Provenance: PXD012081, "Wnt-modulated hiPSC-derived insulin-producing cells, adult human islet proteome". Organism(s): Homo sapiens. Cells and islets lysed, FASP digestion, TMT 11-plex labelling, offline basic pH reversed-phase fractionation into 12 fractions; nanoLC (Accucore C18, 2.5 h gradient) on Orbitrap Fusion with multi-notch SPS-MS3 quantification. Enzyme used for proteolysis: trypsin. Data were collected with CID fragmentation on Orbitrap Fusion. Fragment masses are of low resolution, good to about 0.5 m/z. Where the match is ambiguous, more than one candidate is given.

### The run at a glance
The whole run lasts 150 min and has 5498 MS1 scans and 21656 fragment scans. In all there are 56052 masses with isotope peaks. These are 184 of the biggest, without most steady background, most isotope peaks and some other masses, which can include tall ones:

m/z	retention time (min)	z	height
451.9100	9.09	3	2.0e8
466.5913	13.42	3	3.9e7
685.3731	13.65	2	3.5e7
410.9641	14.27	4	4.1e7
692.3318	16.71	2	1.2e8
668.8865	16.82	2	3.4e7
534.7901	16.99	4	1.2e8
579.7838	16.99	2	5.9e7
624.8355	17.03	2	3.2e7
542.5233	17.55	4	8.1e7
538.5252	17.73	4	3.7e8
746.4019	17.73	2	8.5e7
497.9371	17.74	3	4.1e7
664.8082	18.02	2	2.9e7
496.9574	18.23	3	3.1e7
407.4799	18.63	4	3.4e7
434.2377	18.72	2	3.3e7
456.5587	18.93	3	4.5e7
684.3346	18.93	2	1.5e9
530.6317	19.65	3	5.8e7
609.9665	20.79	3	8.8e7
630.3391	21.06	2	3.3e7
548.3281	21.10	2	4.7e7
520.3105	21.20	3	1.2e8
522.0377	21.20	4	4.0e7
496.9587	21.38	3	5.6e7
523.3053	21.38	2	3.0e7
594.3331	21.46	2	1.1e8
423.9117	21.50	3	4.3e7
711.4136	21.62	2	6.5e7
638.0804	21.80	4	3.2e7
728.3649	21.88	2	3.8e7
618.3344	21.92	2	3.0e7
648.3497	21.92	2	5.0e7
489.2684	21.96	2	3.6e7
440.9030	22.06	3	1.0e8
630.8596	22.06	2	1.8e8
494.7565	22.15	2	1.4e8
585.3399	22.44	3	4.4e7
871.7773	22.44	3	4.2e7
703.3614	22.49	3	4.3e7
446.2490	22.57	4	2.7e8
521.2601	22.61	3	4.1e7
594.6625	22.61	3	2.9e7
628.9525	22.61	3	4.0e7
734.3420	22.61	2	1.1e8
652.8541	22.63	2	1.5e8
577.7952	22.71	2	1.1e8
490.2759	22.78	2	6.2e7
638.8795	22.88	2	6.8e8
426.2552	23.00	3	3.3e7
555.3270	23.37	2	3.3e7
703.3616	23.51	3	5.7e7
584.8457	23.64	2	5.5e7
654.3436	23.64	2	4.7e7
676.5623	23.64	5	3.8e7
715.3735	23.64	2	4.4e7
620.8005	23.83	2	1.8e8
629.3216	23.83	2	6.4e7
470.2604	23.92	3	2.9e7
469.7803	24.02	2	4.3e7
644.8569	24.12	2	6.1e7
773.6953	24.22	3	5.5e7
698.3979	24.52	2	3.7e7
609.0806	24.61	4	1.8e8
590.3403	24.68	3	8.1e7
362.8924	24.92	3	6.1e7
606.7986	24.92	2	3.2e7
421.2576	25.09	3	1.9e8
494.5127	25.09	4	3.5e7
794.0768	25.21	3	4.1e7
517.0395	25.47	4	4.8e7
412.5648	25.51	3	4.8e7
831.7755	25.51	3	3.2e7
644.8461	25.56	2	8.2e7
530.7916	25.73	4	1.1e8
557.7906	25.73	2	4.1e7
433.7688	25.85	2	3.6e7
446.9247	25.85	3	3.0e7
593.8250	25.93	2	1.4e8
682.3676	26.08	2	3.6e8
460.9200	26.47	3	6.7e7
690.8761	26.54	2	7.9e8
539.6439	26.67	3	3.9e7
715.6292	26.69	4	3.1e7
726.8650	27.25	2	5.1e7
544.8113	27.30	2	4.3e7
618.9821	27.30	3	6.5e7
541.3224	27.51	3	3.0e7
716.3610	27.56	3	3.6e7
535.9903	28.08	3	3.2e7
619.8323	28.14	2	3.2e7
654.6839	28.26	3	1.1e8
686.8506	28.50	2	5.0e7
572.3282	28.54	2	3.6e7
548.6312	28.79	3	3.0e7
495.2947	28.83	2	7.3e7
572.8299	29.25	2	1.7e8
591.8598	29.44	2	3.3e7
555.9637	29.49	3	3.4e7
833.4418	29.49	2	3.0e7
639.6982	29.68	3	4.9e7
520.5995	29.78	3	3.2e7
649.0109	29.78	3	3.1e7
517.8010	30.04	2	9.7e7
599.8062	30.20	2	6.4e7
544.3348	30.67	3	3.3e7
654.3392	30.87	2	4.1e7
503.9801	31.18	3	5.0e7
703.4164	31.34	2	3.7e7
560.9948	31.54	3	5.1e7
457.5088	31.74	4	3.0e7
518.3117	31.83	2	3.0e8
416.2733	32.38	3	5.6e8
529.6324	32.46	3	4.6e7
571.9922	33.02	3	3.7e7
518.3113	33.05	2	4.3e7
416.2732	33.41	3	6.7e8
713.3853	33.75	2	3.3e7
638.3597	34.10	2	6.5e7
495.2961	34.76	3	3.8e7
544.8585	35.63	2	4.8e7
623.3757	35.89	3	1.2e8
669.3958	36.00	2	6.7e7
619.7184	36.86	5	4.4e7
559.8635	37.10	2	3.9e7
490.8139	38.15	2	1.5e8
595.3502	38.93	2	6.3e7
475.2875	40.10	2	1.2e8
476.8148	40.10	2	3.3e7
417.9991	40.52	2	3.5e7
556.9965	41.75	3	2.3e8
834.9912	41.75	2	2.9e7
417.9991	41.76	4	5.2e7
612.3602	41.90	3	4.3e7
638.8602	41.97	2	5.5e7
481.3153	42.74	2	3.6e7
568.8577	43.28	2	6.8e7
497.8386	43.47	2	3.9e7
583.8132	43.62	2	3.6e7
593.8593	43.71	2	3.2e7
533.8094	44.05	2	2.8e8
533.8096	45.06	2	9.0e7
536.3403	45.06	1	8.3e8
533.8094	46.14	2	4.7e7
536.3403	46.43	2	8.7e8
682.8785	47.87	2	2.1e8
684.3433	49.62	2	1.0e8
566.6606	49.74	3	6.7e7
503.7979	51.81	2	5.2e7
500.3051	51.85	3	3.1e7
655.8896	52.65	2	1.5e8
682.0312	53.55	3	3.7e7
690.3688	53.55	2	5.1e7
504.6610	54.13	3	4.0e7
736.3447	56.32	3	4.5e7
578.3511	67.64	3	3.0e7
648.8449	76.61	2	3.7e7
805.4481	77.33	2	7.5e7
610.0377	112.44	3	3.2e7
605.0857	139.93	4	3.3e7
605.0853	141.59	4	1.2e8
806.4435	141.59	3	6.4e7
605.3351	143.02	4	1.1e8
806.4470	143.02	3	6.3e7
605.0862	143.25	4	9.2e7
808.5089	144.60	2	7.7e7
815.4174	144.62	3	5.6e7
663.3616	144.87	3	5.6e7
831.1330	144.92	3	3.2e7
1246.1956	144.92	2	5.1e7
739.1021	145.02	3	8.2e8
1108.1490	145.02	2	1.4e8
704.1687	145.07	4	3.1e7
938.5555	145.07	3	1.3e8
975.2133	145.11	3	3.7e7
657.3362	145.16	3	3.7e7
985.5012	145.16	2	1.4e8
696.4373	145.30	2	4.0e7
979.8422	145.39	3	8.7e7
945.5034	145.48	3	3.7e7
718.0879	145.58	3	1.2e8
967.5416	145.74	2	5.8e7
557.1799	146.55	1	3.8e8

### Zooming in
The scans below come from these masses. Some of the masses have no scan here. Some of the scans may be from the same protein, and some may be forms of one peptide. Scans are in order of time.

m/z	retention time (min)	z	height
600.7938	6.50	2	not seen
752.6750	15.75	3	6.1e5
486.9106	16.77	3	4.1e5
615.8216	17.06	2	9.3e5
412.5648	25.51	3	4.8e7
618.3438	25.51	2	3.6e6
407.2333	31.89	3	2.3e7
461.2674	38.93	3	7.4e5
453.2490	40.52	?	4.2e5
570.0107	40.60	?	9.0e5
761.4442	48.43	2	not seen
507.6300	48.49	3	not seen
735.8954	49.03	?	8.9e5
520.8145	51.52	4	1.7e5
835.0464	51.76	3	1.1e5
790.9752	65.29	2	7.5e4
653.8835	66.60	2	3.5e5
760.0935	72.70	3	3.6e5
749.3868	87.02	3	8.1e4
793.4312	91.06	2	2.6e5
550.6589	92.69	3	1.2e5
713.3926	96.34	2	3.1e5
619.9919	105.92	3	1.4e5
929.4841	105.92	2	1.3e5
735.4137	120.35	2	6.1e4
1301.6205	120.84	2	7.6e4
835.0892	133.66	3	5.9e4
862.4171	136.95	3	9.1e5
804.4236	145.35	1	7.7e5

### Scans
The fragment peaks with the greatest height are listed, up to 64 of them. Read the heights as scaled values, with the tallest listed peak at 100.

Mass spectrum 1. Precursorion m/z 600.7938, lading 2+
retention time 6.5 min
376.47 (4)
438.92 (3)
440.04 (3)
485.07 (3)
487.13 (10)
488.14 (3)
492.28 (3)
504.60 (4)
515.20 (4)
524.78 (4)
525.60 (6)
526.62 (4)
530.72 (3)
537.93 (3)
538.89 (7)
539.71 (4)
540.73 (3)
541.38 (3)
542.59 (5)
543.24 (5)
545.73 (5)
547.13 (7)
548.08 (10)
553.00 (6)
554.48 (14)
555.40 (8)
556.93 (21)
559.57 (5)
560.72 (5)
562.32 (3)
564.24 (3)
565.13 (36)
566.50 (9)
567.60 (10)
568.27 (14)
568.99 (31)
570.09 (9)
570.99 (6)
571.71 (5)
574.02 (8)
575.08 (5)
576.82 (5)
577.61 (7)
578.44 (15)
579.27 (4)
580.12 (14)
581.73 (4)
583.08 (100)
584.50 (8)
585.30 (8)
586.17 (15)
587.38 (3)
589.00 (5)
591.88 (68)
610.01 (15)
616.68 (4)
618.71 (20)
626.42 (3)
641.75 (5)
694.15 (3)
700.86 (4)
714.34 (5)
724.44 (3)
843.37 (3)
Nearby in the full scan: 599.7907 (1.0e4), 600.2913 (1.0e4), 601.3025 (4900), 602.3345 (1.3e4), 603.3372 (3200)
Matched peaks: no assignments
Call: unassigned

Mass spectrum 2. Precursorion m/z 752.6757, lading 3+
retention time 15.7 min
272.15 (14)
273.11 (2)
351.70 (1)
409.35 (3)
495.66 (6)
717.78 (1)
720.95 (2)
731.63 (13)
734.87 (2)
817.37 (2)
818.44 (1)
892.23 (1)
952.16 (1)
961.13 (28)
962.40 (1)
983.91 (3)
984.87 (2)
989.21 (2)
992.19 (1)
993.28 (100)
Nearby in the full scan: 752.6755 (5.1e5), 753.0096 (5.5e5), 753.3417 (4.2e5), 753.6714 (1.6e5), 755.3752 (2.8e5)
Matched peaks: {"272.15": "y2 +PR", "817.37": "b3 +(tmt)-K(tmt)DD", "495.66": "b5(2+) +GD", "993.28": "b15(2+)", "983.91": "b15-H2O(2+)", "818.44": "b3 13C"}
Call: (tmt)-K(tmt)DDGDSM(ox)C(cam)GGPGMSDPR, 45% or (tmt)-K(tmt)DDGDSMC(cam)GGPGM(ox)SDPR, 40%

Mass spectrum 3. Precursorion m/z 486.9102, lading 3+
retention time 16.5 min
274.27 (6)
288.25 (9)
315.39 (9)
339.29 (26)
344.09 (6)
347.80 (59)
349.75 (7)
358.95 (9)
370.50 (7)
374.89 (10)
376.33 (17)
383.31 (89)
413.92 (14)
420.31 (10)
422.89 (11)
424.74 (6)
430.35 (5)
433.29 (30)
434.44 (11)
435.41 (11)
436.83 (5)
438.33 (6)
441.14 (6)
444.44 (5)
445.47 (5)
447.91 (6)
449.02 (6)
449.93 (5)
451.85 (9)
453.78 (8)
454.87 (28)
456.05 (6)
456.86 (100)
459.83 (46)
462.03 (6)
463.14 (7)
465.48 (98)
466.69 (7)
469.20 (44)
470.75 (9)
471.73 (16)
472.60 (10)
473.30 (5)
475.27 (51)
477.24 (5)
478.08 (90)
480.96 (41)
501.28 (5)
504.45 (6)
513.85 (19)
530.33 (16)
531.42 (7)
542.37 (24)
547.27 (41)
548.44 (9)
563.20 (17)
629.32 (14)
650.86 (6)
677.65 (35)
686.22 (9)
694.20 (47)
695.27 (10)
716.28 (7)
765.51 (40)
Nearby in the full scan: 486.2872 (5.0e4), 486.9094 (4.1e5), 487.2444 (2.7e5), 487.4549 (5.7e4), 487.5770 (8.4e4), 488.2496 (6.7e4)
Matched peaks: {"376.33": "y1 +K(tmt)", "433.29": "y2 +G", "547.27": "y3 +N", "563.20": "b3 +(tmt)-DAM(ox)", "456.86": "b6(2+) +MAM(ox)", "513.85": "b7(2+) +N", "542.37": "b8(2+) +G", "530.33": "y3-NH3", "347.80": "y4(2+) or b4(2+)", "383.31": "y5(2+) or b5(2+)", "694.20": "b4 or y4", "765.51": "y5 or b5", "480.96": "parent-H2O(3+)", "434.44": "y2 13C", "531.42": "y3-NH3 13C", "548.44": "y3 13C"}
Call: (tmt)-DAM(ox)MAM(ox)NGK(tmt), 90%

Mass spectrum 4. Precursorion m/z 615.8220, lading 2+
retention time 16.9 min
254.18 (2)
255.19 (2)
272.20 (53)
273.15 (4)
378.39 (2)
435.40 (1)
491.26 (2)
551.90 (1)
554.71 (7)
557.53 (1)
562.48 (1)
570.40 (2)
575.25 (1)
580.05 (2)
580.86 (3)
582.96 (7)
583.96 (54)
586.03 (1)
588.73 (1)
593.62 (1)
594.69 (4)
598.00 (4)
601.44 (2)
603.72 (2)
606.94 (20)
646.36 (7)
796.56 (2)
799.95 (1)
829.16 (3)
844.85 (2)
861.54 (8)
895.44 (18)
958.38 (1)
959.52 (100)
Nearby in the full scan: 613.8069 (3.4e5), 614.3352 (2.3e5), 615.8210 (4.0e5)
Matched peaks: {"272.20": "y2 +PR", "959.52": "b6", "606.94": "parent-H2O(2+)"}
Call: (tmt)-EM(ox)PLQDPR, 40%

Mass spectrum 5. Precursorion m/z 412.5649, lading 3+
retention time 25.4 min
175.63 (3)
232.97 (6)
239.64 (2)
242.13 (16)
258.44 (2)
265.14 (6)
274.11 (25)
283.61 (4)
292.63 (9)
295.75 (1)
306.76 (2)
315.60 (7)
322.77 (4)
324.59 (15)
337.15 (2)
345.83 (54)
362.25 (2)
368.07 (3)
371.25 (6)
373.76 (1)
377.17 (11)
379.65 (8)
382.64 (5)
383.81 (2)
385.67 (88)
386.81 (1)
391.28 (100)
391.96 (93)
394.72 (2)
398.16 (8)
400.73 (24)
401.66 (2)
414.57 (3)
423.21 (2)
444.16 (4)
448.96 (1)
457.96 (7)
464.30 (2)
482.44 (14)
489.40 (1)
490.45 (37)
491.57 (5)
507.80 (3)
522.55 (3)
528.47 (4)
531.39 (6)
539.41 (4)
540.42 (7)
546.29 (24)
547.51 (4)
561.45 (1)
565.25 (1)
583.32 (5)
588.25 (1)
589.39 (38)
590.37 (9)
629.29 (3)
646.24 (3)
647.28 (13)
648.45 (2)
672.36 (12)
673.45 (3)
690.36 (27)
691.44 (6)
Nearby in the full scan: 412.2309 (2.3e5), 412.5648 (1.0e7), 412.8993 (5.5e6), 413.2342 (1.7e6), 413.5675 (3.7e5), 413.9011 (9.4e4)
Matched peaks: {"546.29": "y4", "274.11": "y4(2+)", "647.28": "y5 +T", "324.59": "y5(2+)", "377.17": "b1 +(tmt)-F", "490.45": "b2 +L", "589.39": "b3 +V", "690.36": "b4 +T", "345.83": "b4(2+)", "531.39": "b7(2+) +HSM(ox)", "672.36": "b4-H2O", "491.57": "b2 13C", "590.37": "b3 13C", "648.45": "y5 13C", "673.45": "b4-H2O 13C", "691.44": "b4 13C"}
Call: (tmt)-FLVTHSM(ox)R, 99%

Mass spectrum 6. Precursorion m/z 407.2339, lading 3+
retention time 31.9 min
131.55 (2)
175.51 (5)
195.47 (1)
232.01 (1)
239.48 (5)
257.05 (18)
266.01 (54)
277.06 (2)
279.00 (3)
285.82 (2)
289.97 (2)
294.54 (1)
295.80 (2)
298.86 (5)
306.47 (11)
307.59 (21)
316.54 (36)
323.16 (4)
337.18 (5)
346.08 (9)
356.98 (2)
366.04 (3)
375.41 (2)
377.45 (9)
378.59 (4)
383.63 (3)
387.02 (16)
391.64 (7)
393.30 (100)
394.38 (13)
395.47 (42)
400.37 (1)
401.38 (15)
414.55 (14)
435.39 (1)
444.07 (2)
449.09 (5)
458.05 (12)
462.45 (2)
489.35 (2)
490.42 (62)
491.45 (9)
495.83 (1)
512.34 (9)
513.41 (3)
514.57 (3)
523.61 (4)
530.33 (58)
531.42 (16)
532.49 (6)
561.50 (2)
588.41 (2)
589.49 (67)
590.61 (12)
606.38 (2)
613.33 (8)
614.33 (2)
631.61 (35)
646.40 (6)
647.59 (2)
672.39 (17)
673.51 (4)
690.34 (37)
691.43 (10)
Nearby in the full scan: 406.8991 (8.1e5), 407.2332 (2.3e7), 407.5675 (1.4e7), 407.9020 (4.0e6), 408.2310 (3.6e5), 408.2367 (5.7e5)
Relative to scan 5, the neutral mass is about 15.99 Da lighter. The peaks in common include that scan's b1, b2, b3, b4 and b4(2+). Shifted by that mass, divided by the ion's charge: scan 5's b7(2+) to 523.61, y4 to 530.33, y4(2+) to 266.01, y5 to 631.61, y5(2+) to 316.54.
Matched peaks: {"306.47": "y2 +MR", "393.30": "y3 +S", "530.33": "y4 +H", "266.01": "y4(2+)", "631.61": "y5 +T", "316.54": "y5(2+)", "366.04": "y6(2+) +V", "377.45": "b1 +(tmt)-F", "490.42": "b2 +L", "589.49": "b3 +V", "690.34": "b4 +T", "346.08": "b4(2+)", "414.55": "b5(2+) +H", "458.05": "b6(2+) +S", "523.61": "b7(2+) +M", "512.34": "y4-H2O", "561.50": "a3", "401.38": "parent-H2O(3+)", "394.38": "y3 13C", "491.45": "b2 13C", "513.41": "y4-H2O 13C", "531.42": "y4 13C", "590.61": "b3 13C", "691.43": "b4 13C"}
Call: (tmt)-FLVTHSMR, 99%

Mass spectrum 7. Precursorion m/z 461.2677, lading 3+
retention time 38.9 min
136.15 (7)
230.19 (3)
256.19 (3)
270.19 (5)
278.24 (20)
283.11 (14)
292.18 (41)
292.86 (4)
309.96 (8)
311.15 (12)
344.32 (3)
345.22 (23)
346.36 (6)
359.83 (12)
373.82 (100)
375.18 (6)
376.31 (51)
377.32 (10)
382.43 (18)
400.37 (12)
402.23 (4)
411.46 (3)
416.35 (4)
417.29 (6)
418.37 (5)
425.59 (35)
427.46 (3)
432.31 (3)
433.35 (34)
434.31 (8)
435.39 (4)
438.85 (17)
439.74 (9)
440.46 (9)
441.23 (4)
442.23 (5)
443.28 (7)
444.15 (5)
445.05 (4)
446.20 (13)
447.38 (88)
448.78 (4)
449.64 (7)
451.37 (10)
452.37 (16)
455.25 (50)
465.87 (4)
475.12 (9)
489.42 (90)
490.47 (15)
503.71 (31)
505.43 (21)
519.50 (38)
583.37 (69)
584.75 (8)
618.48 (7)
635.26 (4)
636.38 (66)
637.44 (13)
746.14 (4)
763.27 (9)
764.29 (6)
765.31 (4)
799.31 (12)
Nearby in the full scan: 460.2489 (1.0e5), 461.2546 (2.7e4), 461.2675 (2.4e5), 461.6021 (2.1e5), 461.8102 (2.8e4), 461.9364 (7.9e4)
Matched peaks: {"376.31": "y1 +K(tmt)", "489.42": "y2 +I", "636.38": "y3 +F", "400.37": "y4(2+) +Y", "519.50": "y6(2+) +TH", "345.22": "b1 +(tmt)-D", "446.20": "b2 +T", "583.37": "b3 +H", "292.18": "b3(2+)", "373.82": "b4(2+) +Y", "447.38": "b5(2+) +F", "503.71": "b6(2+) +I", "618.48": "y3-H2O", "455.25": "parent-H2O(3+)", "136.15": "imm(Y)", "377.32": "y1 13C", "490.47": "y2 13C", "637.44": "y3 13C"}
Call: (tmt)-DTHYFIK(tmt), 99%

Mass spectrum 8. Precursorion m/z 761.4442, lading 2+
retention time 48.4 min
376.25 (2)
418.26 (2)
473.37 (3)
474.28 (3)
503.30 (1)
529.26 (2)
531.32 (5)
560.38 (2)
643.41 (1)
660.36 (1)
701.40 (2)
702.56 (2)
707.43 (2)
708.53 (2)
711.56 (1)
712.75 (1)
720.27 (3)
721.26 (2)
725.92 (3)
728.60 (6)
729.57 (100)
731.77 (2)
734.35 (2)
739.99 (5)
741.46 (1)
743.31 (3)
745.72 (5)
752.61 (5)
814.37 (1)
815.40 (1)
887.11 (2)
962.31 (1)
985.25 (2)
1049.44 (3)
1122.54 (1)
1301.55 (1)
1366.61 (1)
Matched peaks: {"376.25": "y1 +K(tmt)", "473.37": "y2 +P", "560.38": "y3 +S", "707.43": "y4 +M(ox)", "701.40": "b5"}
Call: (tmt)-AVEATLM(ox)SPK(tmt) via the M+1 peak, 90%

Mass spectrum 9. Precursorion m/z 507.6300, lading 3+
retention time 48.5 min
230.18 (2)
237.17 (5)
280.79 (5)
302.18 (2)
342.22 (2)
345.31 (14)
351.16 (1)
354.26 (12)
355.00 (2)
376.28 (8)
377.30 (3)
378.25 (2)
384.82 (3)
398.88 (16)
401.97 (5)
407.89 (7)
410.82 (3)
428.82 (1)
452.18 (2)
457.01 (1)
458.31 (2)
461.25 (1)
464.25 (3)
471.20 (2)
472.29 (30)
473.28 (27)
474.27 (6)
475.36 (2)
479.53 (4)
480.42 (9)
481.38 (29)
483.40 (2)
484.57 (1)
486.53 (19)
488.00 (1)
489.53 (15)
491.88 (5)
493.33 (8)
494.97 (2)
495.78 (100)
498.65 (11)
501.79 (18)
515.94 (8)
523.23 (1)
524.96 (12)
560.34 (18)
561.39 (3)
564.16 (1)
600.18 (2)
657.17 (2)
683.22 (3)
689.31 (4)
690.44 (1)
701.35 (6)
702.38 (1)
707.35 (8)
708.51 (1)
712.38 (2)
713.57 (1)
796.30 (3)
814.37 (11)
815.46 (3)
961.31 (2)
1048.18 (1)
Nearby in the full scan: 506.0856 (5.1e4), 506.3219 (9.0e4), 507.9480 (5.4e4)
Matched peaks: {"376.28": "y1 +K(tmt)", "473.28": "y2 +P", "237.17": "y2(2+)", "560.34": "y3 +S", "280.79": "y3(2+)", "707.35": "y4 +M(ox)", "354.26": "y4(2+)", "410.82": "y5(2+) +L", "701.35": "b5", "814.37": "b6 +L", "407.89": "b6(2+)", "481.38": "b7(2+) +M(ox)", "524.96": "b8(2+) +S", "689.31": "y4-H2O", "452.18": "y6-H2O(2+)", "342.22": "b5-H2O(2+)", "398.88": "b6-H2O(2+)", "472.29": "b7-H2O(2+)", "501.79": "parent-H2O(3+)", "377.30": "y1 13C", "474.27": "y2 13C", "690.44": "y4-H2O 13C", "702.38": "b5 13C", "708.51": "y4 13C", "815.46": "b6 13C"}
Call: (tmt)-AVEATLM(ox)SPK(tmt), 99%

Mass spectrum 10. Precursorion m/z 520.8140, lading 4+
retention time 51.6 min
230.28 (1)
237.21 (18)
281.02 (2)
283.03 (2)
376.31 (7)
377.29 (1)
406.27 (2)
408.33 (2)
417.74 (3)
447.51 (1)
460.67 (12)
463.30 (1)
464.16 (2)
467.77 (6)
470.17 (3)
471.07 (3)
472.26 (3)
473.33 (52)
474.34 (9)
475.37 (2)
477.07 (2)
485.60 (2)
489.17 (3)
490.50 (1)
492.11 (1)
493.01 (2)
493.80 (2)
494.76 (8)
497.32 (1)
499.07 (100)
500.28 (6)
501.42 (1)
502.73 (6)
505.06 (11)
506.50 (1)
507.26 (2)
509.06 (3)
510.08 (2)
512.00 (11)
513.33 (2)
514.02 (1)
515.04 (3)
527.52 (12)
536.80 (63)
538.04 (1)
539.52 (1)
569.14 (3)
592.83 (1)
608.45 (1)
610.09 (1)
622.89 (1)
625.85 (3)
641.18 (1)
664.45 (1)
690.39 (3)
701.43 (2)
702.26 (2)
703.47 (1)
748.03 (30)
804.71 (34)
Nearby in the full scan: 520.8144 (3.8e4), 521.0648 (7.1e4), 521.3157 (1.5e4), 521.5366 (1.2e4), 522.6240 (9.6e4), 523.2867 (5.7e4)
Matched peaks: {"376.31": "y1 +K(tmt)", "473.33": "y2 +P", "237.21": "y2(2+)", "472.26": "y6(2+)", "625.85": "b7(2+)", "690.39": "b8(2+) +E", "460.67": "b8(3+)", "748.03": "b9(2+) +D", "499.07": "b9(3+)", "804.71": "b10(2+) +I", "536.80": "b10(3+)", "377.29": "y1 13C", "474.34": "y2 13C"}
Call: (tmt)-LHK(tmt)GENIEDIPK(tmt), 90%

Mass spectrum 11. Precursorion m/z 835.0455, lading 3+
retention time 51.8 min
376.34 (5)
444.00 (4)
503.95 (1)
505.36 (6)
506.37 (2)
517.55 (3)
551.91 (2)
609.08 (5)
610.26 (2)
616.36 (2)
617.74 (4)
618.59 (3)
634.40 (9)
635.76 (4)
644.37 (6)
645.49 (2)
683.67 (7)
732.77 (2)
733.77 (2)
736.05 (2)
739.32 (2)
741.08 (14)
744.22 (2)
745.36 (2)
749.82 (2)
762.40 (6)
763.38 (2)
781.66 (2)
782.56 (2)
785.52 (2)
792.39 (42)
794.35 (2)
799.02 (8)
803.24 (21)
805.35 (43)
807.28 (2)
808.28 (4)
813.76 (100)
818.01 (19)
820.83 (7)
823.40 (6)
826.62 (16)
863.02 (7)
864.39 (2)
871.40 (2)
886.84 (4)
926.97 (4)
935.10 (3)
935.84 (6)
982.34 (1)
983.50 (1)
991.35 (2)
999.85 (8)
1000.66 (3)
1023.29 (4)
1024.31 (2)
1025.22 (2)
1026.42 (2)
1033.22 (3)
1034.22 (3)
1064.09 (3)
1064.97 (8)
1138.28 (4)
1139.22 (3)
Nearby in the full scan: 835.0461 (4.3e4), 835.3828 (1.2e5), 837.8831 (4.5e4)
Matched peaks: {"376.34": "y1 +K(tmt)", "505.36": "y2 +E", "634.40": "y3 +E", "762.40": "y4 +Q", "739.32": "b4", "741.08": "b10(2+)", "820.83": "b11(2+) +C(cam)", "871.40": "b12(2+) +T", "999.85": "b14(2+) +QE", "506.37": "y2 13C", "763.38": "y4 13C"}
Call: (tmt)-NHEEFFSNMDC(cam)TQEEK(tmt), 99%

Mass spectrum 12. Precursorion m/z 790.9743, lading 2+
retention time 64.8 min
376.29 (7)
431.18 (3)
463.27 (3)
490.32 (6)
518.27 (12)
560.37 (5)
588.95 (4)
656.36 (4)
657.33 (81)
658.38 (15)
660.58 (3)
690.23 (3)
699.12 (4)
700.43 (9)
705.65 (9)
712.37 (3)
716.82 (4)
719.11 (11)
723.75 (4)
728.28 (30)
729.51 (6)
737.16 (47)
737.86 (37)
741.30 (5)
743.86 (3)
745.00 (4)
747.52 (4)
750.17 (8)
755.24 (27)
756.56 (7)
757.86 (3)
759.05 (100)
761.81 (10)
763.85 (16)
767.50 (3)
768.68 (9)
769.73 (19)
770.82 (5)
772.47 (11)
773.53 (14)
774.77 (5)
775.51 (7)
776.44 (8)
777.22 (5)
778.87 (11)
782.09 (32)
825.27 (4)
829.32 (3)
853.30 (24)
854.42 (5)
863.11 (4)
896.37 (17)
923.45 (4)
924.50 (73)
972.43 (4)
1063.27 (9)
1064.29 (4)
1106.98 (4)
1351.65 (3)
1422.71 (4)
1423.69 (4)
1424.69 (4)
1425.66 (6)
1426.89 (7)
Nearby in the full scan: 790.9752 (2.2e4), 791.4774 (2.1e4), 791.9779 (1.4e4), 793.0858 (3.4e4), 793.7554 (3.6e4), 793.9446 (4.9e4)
Matched peaks: {"376.29": "y1 +K(tmt)", "463.27": "y2 +S", "560.37": "y3 +P", "657.33": "y4 +P", "756.56": "y5 +V", "853.30": "y6 +P", "431.18": "b2 +(tmt)-SN", "518.27": "b3 +S", "728.28": "b5 +PL", "825.27": "b6 +P", "924.50": "b7 +V", "490.32": "a3", "896.37": "a7", "782.09": "parent-H2O(2+)", "658.38": "y4 13C", "854.42": "y6 13C"}
Call: (tmt)-SNSPLPVPPSK(tmt), 99%

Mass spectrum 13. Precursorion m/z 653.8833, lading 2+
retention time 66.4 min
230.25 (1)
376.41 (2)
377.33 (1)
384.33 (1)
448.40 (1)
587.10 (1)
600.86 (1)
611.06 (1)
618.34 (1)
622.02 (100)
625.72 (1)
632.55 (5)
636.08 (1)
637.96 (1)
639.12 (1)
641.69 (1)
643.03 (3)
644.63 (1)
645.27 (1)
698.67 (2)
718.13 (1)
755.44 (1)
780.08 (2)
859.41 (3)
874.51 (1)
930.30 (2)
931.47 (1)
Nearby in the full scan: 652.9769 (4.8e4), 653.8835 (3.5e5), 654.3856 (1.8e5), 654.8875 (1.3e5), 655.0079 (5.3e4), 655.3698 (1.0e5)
Matched peaks: {"859.41": "y5", "632.55": "b4"}
Call: (tmt)-M(ox)APSLWK(tmt), 30% or (tmt)-M(ox)QGQGALK(tmt), 20%

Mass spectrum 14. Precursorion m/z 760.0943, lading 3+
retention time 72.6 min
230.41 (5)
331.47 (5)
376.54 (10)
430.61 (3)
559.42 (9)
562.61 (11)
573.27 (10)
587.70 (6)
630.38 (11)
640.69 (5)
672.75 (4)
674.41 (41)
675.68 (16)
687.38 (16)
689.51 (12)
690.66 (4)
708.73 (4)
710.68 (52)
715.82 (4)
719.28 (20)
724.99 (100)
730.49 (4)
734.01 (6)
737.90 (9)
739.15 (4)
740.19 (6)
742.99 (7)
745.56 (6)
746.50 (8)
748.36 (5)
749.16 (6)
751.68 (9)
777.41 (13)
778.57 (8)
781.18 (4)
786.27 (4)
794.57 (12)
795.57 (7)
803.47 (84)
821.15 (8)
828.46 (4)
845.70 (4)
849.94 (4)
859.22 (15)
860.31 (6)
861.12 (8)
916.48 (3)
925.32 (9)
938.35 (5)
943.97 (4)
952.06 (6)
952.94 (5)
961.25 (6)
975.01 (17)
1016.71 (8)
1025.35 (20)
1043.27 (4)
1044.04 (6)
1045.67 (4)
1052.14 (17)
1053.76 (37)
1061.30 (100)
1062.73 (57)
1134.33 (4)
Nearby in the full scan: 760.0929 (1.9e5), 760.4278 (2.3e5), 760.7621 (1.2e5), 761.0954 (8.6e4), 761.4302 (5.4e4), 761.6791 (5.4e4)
Matched peaks: {"376.54": "y1 +K(tmt)", "562.61": "y2 +W", "777.41": "y4 +SQ", "746.50": "y8(2+)", "925.32": "y11(2+) +EDL", "975.01": "y12(2+) +V", "331.47": "b1 +(tmt)-T", "559.42": "b3 +VE", "674.41": "b4 +D", "573.27": "b6(2+) +LK(tmt)", "687.38": "b8(2+) +NN", "751.68": "b9(2+) +E", "859.22": "b11(2+) +SQ", "952.06": "b12(2+) +W", "778.57": "y4 13C"}
Call: (tmt)-TVEDLK(tmt)NNESQWK(tmt), 99%

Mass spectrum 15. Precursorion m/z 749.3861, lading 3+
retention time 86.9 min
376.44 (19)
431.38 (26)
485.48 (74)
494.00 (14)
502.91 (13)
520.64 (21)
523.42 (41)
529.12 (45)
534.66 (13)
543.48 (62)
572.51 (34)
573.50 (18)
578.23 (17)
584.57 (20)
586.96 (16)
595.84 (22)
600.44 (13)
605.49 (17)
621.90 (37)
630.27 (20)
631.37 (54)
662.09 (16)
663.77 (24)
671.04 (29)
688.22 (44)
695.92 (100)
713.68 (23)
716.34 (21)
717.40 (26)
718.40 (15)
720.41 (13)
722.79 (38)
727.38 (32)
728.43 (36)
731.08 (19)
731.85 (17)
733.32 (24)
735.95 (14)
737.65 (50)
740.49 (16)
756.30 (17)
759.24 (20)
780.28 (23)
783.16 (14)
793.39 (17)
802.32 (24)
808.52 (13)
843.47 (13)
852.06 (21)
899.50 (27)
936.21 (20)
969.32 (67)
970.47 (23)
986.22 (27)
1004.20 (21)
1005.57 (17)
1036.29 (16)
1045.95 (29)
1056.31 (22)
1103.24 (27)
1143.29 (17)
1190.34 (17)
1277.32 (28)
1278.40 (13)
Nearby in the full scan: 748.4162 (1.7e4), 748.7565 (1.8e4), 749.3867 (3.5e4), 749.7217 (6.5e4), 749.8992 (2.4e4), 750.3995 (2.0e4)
Matched peaks: {"631.37": "y5", "759.24": "y6 +Q", "969.32": "y8 +PL", "485.48": "y8(2+)", "1056.31": "y9 +S", "529.12": "y9(2+)", "1143.29": "y10 +S", "572.51": "y10(2+)", "621.90": "y11(2+) +V", "722.79": "y13(2+) +N(deam)S", "780.28": "y14(2+) +N", "688.22": "b4", "802.32": "b5 +N", "1004.20": "b7 +N(deam)S", "1103.24": "b8 +V", "1190.34": "b9 +S", "595.84": "b9(2+)", "1277.32": "b10 +S", "808.52": "b13(2+) +PLQ", "852.06": "b14(2+) +S", "1036.29": "b17(2+) +LQQ", "899.50": "b15-H2O(2+) or b6-H2O", "970.47": "y8 13C", "1278.40": "b10 13C"}
Call: (tmt)-ETIDNN(deam)SVSSPLQSLQQR, 85% or (tmt)-ETIDN(deam)NSVSSPLQSLQQR, 10%

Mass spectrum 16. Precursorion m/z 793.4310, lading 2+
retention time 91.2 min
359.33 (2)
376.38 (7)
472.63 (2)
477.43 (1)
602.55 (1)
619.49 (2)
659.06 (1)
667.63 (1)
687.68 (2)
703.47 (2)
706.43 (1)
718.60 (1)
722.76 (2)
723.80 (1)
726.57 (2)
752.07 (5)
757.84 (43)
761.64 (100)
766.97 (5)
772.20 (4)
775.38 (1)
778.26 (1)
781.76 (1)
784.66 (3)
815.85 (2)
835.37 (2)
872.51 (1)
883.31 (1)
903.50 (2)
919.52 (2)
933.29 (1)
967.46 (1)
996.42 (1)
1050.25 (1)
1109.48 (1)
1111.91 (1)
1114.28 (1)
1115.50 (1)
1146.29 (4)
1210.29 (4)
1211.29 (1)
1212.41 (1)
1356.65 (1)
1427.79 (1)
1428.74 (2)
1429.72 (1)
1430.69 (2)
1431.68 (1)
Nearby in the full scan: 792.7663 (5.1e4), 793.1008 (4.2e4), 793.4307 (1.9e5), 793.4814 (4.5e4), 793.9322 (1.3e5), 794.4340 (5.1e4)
Matched peaks: {"376.38": "y1 +K(tmt)", "472.63": "b2 +(tmt)-EL", "619.49": "b3 +F", "835.37": "b5 +SE", "784.66": "parent-H2O(2+)"}
Call: (tmt)-ELFSEM(ox)LDK(tmt), 90%

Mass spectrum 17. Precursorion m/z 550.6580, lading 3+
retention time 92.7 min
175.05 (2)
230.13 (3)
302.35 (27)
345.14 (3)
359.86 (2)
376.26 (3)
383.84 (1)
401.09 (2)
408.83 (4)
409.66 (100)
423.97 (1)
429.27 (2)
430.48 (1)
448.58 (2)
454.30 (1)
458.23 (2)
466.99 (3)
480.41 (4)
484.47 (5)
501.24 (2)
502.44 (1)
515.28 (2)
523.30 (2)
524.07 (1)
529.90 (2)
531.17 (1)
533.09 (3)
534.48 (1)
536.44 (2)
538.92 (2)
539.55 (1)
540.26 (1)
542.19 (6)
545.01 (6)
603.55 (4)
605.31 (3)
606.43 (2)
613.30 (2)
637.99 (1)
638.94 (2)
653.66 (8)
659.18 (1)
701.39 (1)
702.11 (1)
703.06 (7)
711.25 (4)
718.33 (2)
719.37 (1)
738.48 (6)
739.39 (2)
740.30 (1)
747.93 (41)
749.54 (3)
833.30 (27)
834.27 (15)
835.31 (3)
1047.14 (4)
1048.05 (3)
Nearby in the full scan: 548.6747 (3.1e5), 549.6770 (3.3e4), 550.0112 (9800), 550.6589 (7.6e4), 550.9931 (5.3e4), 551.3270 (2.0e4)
Matched peaks: {"603.55": "y3 +K(tmt)AR", "302.35": "y3(2+)", "409.66": "y5(2+) +VD", "653.66": "y9(2+)", "345.14": "b1 +(tmt)-D", "605.31": "b3 +LF", "833.30": "b5 +LD", "703.06": "b8(2+) +VDK(tmt)", "738.48": "b9(2+) +A", "834.27": "b5 13C"}
Call: (tmt)-DLFLDVDK(tmt)AR, 99%

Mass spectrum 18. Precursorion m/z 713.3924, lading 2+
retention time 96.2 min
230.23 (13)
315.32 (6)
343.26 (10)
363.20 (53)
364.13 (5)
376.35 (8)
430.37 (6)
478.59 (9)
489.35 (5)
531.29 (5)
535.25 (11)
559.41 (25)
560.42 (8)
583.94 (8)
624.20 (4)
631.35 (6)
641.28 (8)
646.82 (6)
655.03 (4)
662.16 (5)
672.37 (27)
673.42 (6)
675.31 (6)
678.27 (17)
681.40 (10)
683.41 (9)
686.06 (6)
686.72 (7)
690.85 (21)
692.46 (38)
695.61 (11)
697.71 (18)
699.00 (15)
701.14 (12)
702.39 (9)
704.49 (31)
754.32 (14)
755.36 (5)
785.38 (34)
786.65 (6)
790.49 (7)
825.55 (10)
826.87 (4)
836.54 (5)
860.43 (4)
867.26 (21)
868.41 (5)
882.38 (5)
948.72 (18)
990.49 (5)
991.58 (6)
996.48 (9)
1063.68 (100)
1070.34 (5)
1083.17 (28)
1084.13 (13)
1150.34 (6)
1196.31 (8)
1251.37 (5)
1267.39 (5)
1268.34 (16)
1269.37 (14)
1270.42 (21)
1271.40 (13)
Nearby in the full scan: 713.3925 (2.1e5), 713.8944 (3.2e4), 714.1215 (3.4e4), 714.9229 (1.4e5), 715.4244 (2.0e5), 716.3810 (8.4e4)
Matched peaks: {"363.20": "y3 +STR", "641.28": "y5 +YD", "754.32": "y6 +L", "867.26": "y7 +I", "996.48": "y8 +E", "343.26": "b1 +(tmt)-L", "430.37": "b2 +S", "559.41": "b3 +E", "672.37": "b4 +I", "785.38": "b5 +L", "948.72": "b6 +Y", "1063.68": "b7 +D", "624.20": "y5-NH3", "315.32": "a1", "531.29": "a3", "704.49": "parent-H2O(2+)", "364.13": "y3 13C", "560.42": "b3 13C", "673.42": "b4 13C", "755.36": "y6 13C", "868.41": "y7 13C"}
Call: (tmt)-LSEILYDSTR, 99%

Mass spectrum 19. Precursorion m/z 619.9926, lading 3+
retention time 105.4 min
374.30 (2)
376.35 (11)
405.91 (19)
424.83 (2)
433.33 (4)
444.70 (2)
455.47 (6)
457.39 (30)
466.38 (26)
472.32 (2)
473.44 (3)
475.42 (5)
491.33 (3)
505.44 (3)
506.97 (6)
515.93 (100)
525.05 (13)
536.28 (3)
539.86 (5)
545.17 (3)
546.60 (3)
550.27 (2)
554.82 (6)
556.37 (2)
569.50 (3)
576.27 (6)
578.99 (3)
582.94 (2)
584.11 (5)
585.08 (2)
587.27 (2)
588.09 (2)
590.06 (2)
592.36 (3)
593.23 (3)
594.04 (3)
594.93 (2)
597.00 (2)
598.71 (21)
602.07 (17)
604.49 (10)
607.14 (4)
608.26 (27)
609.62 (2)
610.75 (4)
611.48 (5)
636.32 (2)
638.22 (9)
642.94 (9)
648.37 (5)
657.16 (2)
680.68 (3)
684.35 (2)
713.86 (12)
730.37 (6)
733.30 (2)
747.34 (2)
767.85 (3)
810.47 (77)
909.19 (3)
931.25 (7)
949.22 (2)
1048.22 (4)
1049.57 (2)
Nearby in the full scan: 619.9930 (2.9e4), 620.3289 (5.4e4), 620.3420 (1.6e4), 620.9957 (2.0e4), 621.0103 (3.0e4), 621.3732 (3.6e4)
Matched peaks: {"550.27": "y4", "810.47": "y6 +PY", "405.91": "y6(2+)", "556.37": "y9(2+) +TTV", "472.32": "b2 +(tmt)-EI", "747.34": "b4 +FQ", "525.05": "b7(2+) +TTV", "466.38": "b6-H2O(2+)", "515.93": "b7-H2O(2+)"}
Call: (tmt)-EIFQTTVPYM(ox)VER, 98%

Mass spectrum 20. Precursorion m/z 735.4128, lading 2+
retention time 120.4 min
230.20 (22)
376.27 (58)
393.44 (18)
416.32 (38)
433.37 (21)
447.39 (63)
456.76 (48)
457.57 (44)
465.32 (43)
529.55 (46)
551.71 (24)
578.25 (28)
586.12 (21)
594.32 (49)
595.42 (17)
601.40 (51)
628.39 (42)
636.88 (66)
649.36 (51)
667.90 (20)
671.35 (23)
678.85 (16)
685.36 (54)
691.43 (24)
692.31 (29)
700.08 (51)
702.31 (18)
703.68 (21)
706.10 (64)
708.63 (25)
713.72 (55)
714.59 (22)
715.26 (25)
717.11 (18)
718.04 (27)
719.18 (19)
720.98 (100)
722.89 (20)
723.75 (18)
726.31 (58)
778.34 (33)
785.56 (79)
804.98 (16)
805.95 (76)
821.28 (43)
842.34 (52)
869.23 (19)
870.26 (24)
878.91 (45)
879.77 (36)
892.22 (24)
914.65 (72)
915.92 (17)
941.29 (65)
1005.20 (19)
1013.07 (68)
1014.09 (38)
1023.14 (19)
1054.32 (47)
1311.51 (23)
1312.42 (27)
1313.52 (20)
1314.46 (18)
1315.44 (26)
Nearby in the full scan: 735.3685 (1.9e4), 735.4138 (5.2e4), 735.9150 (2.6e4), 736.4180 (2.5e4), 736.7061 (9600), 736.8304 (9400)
Matched peaks: {"376.27": "y1 +K(tmt)", "447.39": "y2 +A", "578.25": "y3 +M", "649.36": "y4 +A", "778.34": "y5 +E", "941.29": "y6 +Y", "1054.32": "y7 +L", "416.32": "b1 +(tmt)-W", "529.55": "b2 +L", "692.31": "b3 +Y", "821.28": "b4 +E", "892.22": "b5 +A", "726.31": "parent-H2O(2+)"}
Call: (tmt)-WLYEAMAK(tmt), 99%

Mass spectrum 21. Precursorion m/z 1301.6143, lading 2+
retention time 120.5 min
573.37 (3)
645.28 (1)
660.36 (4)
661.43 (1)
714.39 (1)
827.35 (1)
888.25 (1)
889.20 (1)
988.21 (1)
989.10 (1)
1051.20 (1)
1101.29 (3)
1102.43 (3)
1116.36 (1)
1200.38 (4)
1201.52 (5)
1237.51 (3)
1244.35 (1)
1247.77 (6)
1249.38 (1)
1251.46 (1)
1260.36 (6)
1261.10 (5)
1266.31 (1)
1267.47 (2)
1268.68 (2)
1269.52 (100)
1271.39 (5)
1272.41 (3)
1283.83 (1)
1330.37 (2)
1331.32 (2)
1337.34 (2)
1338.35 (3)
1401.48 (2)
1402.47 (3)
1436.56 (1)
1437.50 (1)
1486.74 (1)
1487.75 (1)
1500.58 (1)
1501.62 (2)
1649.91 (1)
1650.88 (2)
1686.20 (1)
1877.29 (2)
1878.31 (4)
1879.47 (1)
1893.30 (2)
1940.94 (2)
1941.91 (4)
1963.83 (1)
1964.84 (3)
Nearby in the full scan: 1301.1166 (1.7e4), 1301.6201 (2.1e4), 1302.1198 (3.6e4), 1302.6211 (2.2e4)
Matched peaks: {"1116.36": "y9", "1402.47": "y12 +ASQ", "573.37": "b3 +(tmt)-LTE", "660.36": "b4 +S", "1101.29": "b8", "1200.38": "b9 +V", "1271.39": "b10 +A", "661.43": "b4 13C", "1272.41": "b10 13C"}
Call: (tmt)-LTESPC(cam)ALVASQYGWSGN(deam)M(ox)ER, 70% or (tmt)-LTESPC(cam)ALVASQYGWSGNM(ox)ER via the M+1 peak, 10%

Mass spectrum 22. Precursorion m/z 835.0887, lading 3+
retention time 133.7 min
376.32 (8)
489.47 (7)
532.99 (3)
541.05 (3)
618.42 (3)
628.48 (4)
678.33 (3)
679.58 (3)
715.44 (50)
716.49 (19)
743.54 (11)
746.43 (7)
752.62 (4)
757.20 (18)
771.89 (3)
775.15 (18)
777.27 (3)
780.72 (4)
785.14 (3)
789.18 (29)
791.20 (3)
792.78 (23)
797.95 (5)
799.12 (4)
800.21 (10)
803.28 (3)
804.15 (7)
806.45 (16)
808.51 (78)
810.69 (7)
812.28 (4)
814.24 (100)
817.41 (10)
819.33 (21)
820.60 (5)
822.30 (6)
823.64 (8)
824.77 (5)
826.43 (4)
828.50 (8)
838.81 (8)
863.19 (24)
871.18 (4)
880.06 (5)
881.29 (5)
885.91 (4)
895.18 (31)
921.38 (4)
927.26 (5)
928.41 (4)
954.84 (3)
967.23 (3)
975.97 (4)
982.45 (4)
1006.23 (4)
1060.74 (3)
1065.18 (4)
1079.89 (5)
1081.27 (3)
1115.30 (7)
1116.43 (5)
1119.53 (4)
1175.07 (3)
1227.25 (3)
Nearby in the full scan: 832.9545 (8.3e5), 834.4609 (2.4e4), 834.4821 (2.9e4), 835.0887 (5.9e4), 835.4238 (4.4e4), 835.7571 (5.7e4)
Matched peaks: {"376.32": "y1 +K(tmt)", "489.47": "y2 +I", "618.42": "y3 +E", "715.44": "y4 +P", "828.50": "y5 +I", "792.78": "y11(2+)", "678.33": "b3 +(tmt)-DFW", "789.18": "b10(2+)", "838.81": "b11(2+) +V", "895.18": "b12(2+) +I", "716.49": "y4 13C"}
Call: (tmt)-DFWNQC(cam)M(ox)PDHVIPEIK(tmt), 99%

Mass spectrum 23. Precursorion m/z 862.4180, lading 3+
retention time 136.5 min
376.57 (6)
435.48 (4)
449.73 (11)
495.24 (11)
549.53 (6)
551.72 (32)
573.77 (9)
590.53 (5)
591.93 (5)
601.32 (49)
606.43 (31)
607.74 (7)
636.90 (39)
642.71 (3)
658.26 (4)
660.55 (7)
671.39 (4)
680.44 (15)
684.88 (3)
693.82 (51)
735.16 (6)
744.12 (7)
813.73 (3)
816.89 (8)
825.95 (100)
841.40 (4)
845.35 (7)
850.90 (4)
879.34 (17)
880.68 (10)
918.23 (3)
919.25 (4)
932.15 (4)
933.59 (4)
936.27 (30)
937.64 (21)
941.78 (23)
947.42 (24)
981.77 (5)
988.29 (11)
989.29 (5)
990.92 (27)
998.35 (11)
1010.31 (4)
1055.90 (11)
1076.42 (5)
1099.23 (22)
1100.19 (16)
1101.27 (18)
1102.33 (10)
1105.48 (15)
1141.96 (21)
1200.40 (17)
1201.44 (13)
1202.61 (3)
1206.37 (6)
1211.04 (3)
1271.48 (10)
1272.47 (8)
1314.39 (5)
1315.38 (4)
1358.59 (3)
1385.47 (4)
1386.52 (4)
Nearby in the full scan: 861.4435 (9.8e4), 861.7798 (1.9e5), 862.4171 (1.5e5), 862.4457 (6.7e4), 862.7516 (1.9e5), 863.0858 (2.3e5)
Matched peaks: {"606.43": "y5", "879.34": "y7 +WS", "936.27": "y8 +G", "1099.23": "y9 +Y", "1314.39": "y11 +SQ", "1385.47": "y12 +A", "988.29": "b7", "1101.27": "b8 +L", "1200.40": "b9 +V", "1271.48": "b10 +A", "1358.59": "b11 +S", "947.42": "b15(2+)", "990.92": "b16(2+) +S", "1141.96": "b19(2+) +GNM", "918.23": "y8-H2O", "919.25": "y8-NH3", "989.29": "b7 13C", "1100.19": "y9 13C", "1102.33": "b8 13C", "1201.44": "b9 13C", "1272.47": "b10 13C", "1315.38": "y11 13C", "1386.52": "y12 13C"}
Call: (tmt)-LTESPC(cam)ALVASQYGWSGNMER, 99%

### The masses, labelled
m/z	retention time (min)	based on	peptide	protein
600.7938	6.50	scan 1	no label	-
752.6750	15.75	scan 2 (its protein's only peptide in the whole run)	(tmt)-K(tmt)DDGDSM(ox)C(cam)GGPGMSDPR (site uncertain)	CLASP2 (rests on one peptide)
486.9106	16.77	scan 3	(tmt)-DAM(ox)MAM(ox)NGK(tmt)	CIRBP
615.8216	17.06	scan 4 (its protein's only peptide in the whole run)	(tmt)-EM(ox)PLQDPR (only a guess)	UQCC3, if the peptide is right (rests on one peptide)
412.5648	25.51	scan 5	(tmt)-FLVTHSM(ox)R	PDIA2
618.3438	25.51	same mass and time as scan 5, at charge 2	(tmt)-FLVTHSM(ox)R	PDIA2
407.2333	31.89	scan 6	(tmt)-FLVTHSMR	PDIA2
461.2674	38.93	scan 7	(tmt)-DTHYFIK(tmt)	TENM3 (or a close relative)
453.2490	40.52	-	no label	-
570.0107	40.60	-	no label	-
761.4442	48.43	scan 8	(tmt)-AVEATLM(ox)SPK(tmt) via the M+1 peak	TENM3
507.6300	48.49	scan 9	(tmt)-AVEATLM(ox)SPK(tmt)	TENM3
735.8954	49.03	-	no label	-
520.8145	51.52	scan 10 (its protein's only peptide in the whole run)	(tmt)-LHK(tmt)GENIEDIPK(tmt)	CCDC25 (rests on one peptide)
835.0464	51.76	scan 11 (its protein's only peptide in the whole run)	(tmt)-NHEEFFSNMDC(cam)TQEEK(tmt)	ZDBF2 (rests on one peptide)
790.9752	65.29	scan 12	(tmt)-SNSPLPVPPSK(tmt)	SRSF6
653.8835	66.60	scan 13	(tmt)-M(ox)APSLWK(tmt) (only a guess)	-
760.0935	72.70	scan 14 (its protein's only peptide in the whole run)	(tmt)-TVEDLK(tmt)NNESQWK(tmt)	UBE4B (rests on one peptide)
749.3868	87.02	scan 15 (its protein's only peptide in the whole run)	(tmt)-ETIDNN(deam)SVSSPLQSLQQR (site uncertain)	EIF3E (rests on one peptide)
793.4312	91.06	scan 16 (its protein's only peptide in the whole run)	(tmt)-ELFSEM(ox)LDK(tmt)	IFT27 (rests on one peptide)
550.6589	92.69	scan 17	(tmt)-DLFLDVDK(tmt)AR	EVPL (or a close relative)
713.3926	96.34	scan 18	(tmt)-LSEILYDSTR	TENM3
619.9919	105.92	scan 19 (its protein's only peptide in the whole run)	(tmt)-EIFQTTVPYM(ox)VER	TRRAP (rests on one peptide)
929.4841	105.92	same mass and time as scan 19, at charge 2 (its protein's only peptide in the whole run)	(tmt)-EIFQTTVPYM(ox)VER	TRRAP (rests on one peptide)
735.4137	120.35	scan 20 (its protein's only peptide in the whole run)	(tmt)-WLYEAMAK(tmt)	SMPD1 (rests on one peptide)
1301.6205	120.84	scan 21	(tmt)-LTESPC(cam)ALVASQYGWSGN(deam)M(ox)ER (uncertain)	HSP90B1, if the peptide is right
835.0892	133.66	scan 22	(tmt)-DFWNQC(cam)M(ox)PDHVIPEIK(tmt)	DHX40
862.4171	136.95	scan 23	(tmt)-LTESPC(cam)ALVASQYGWSGNMER	HSP90B1
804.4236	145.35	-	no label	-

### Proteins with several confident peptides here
- Scans 7, 8, 9 and 18: 3 peptides of Teneurin-3 (TENM3, Q9P273). These scans cover residues 1278-1287, 1956-1965 and 2545-2551 of its 2699 residues. 1 of the peptides could also come from a close relative.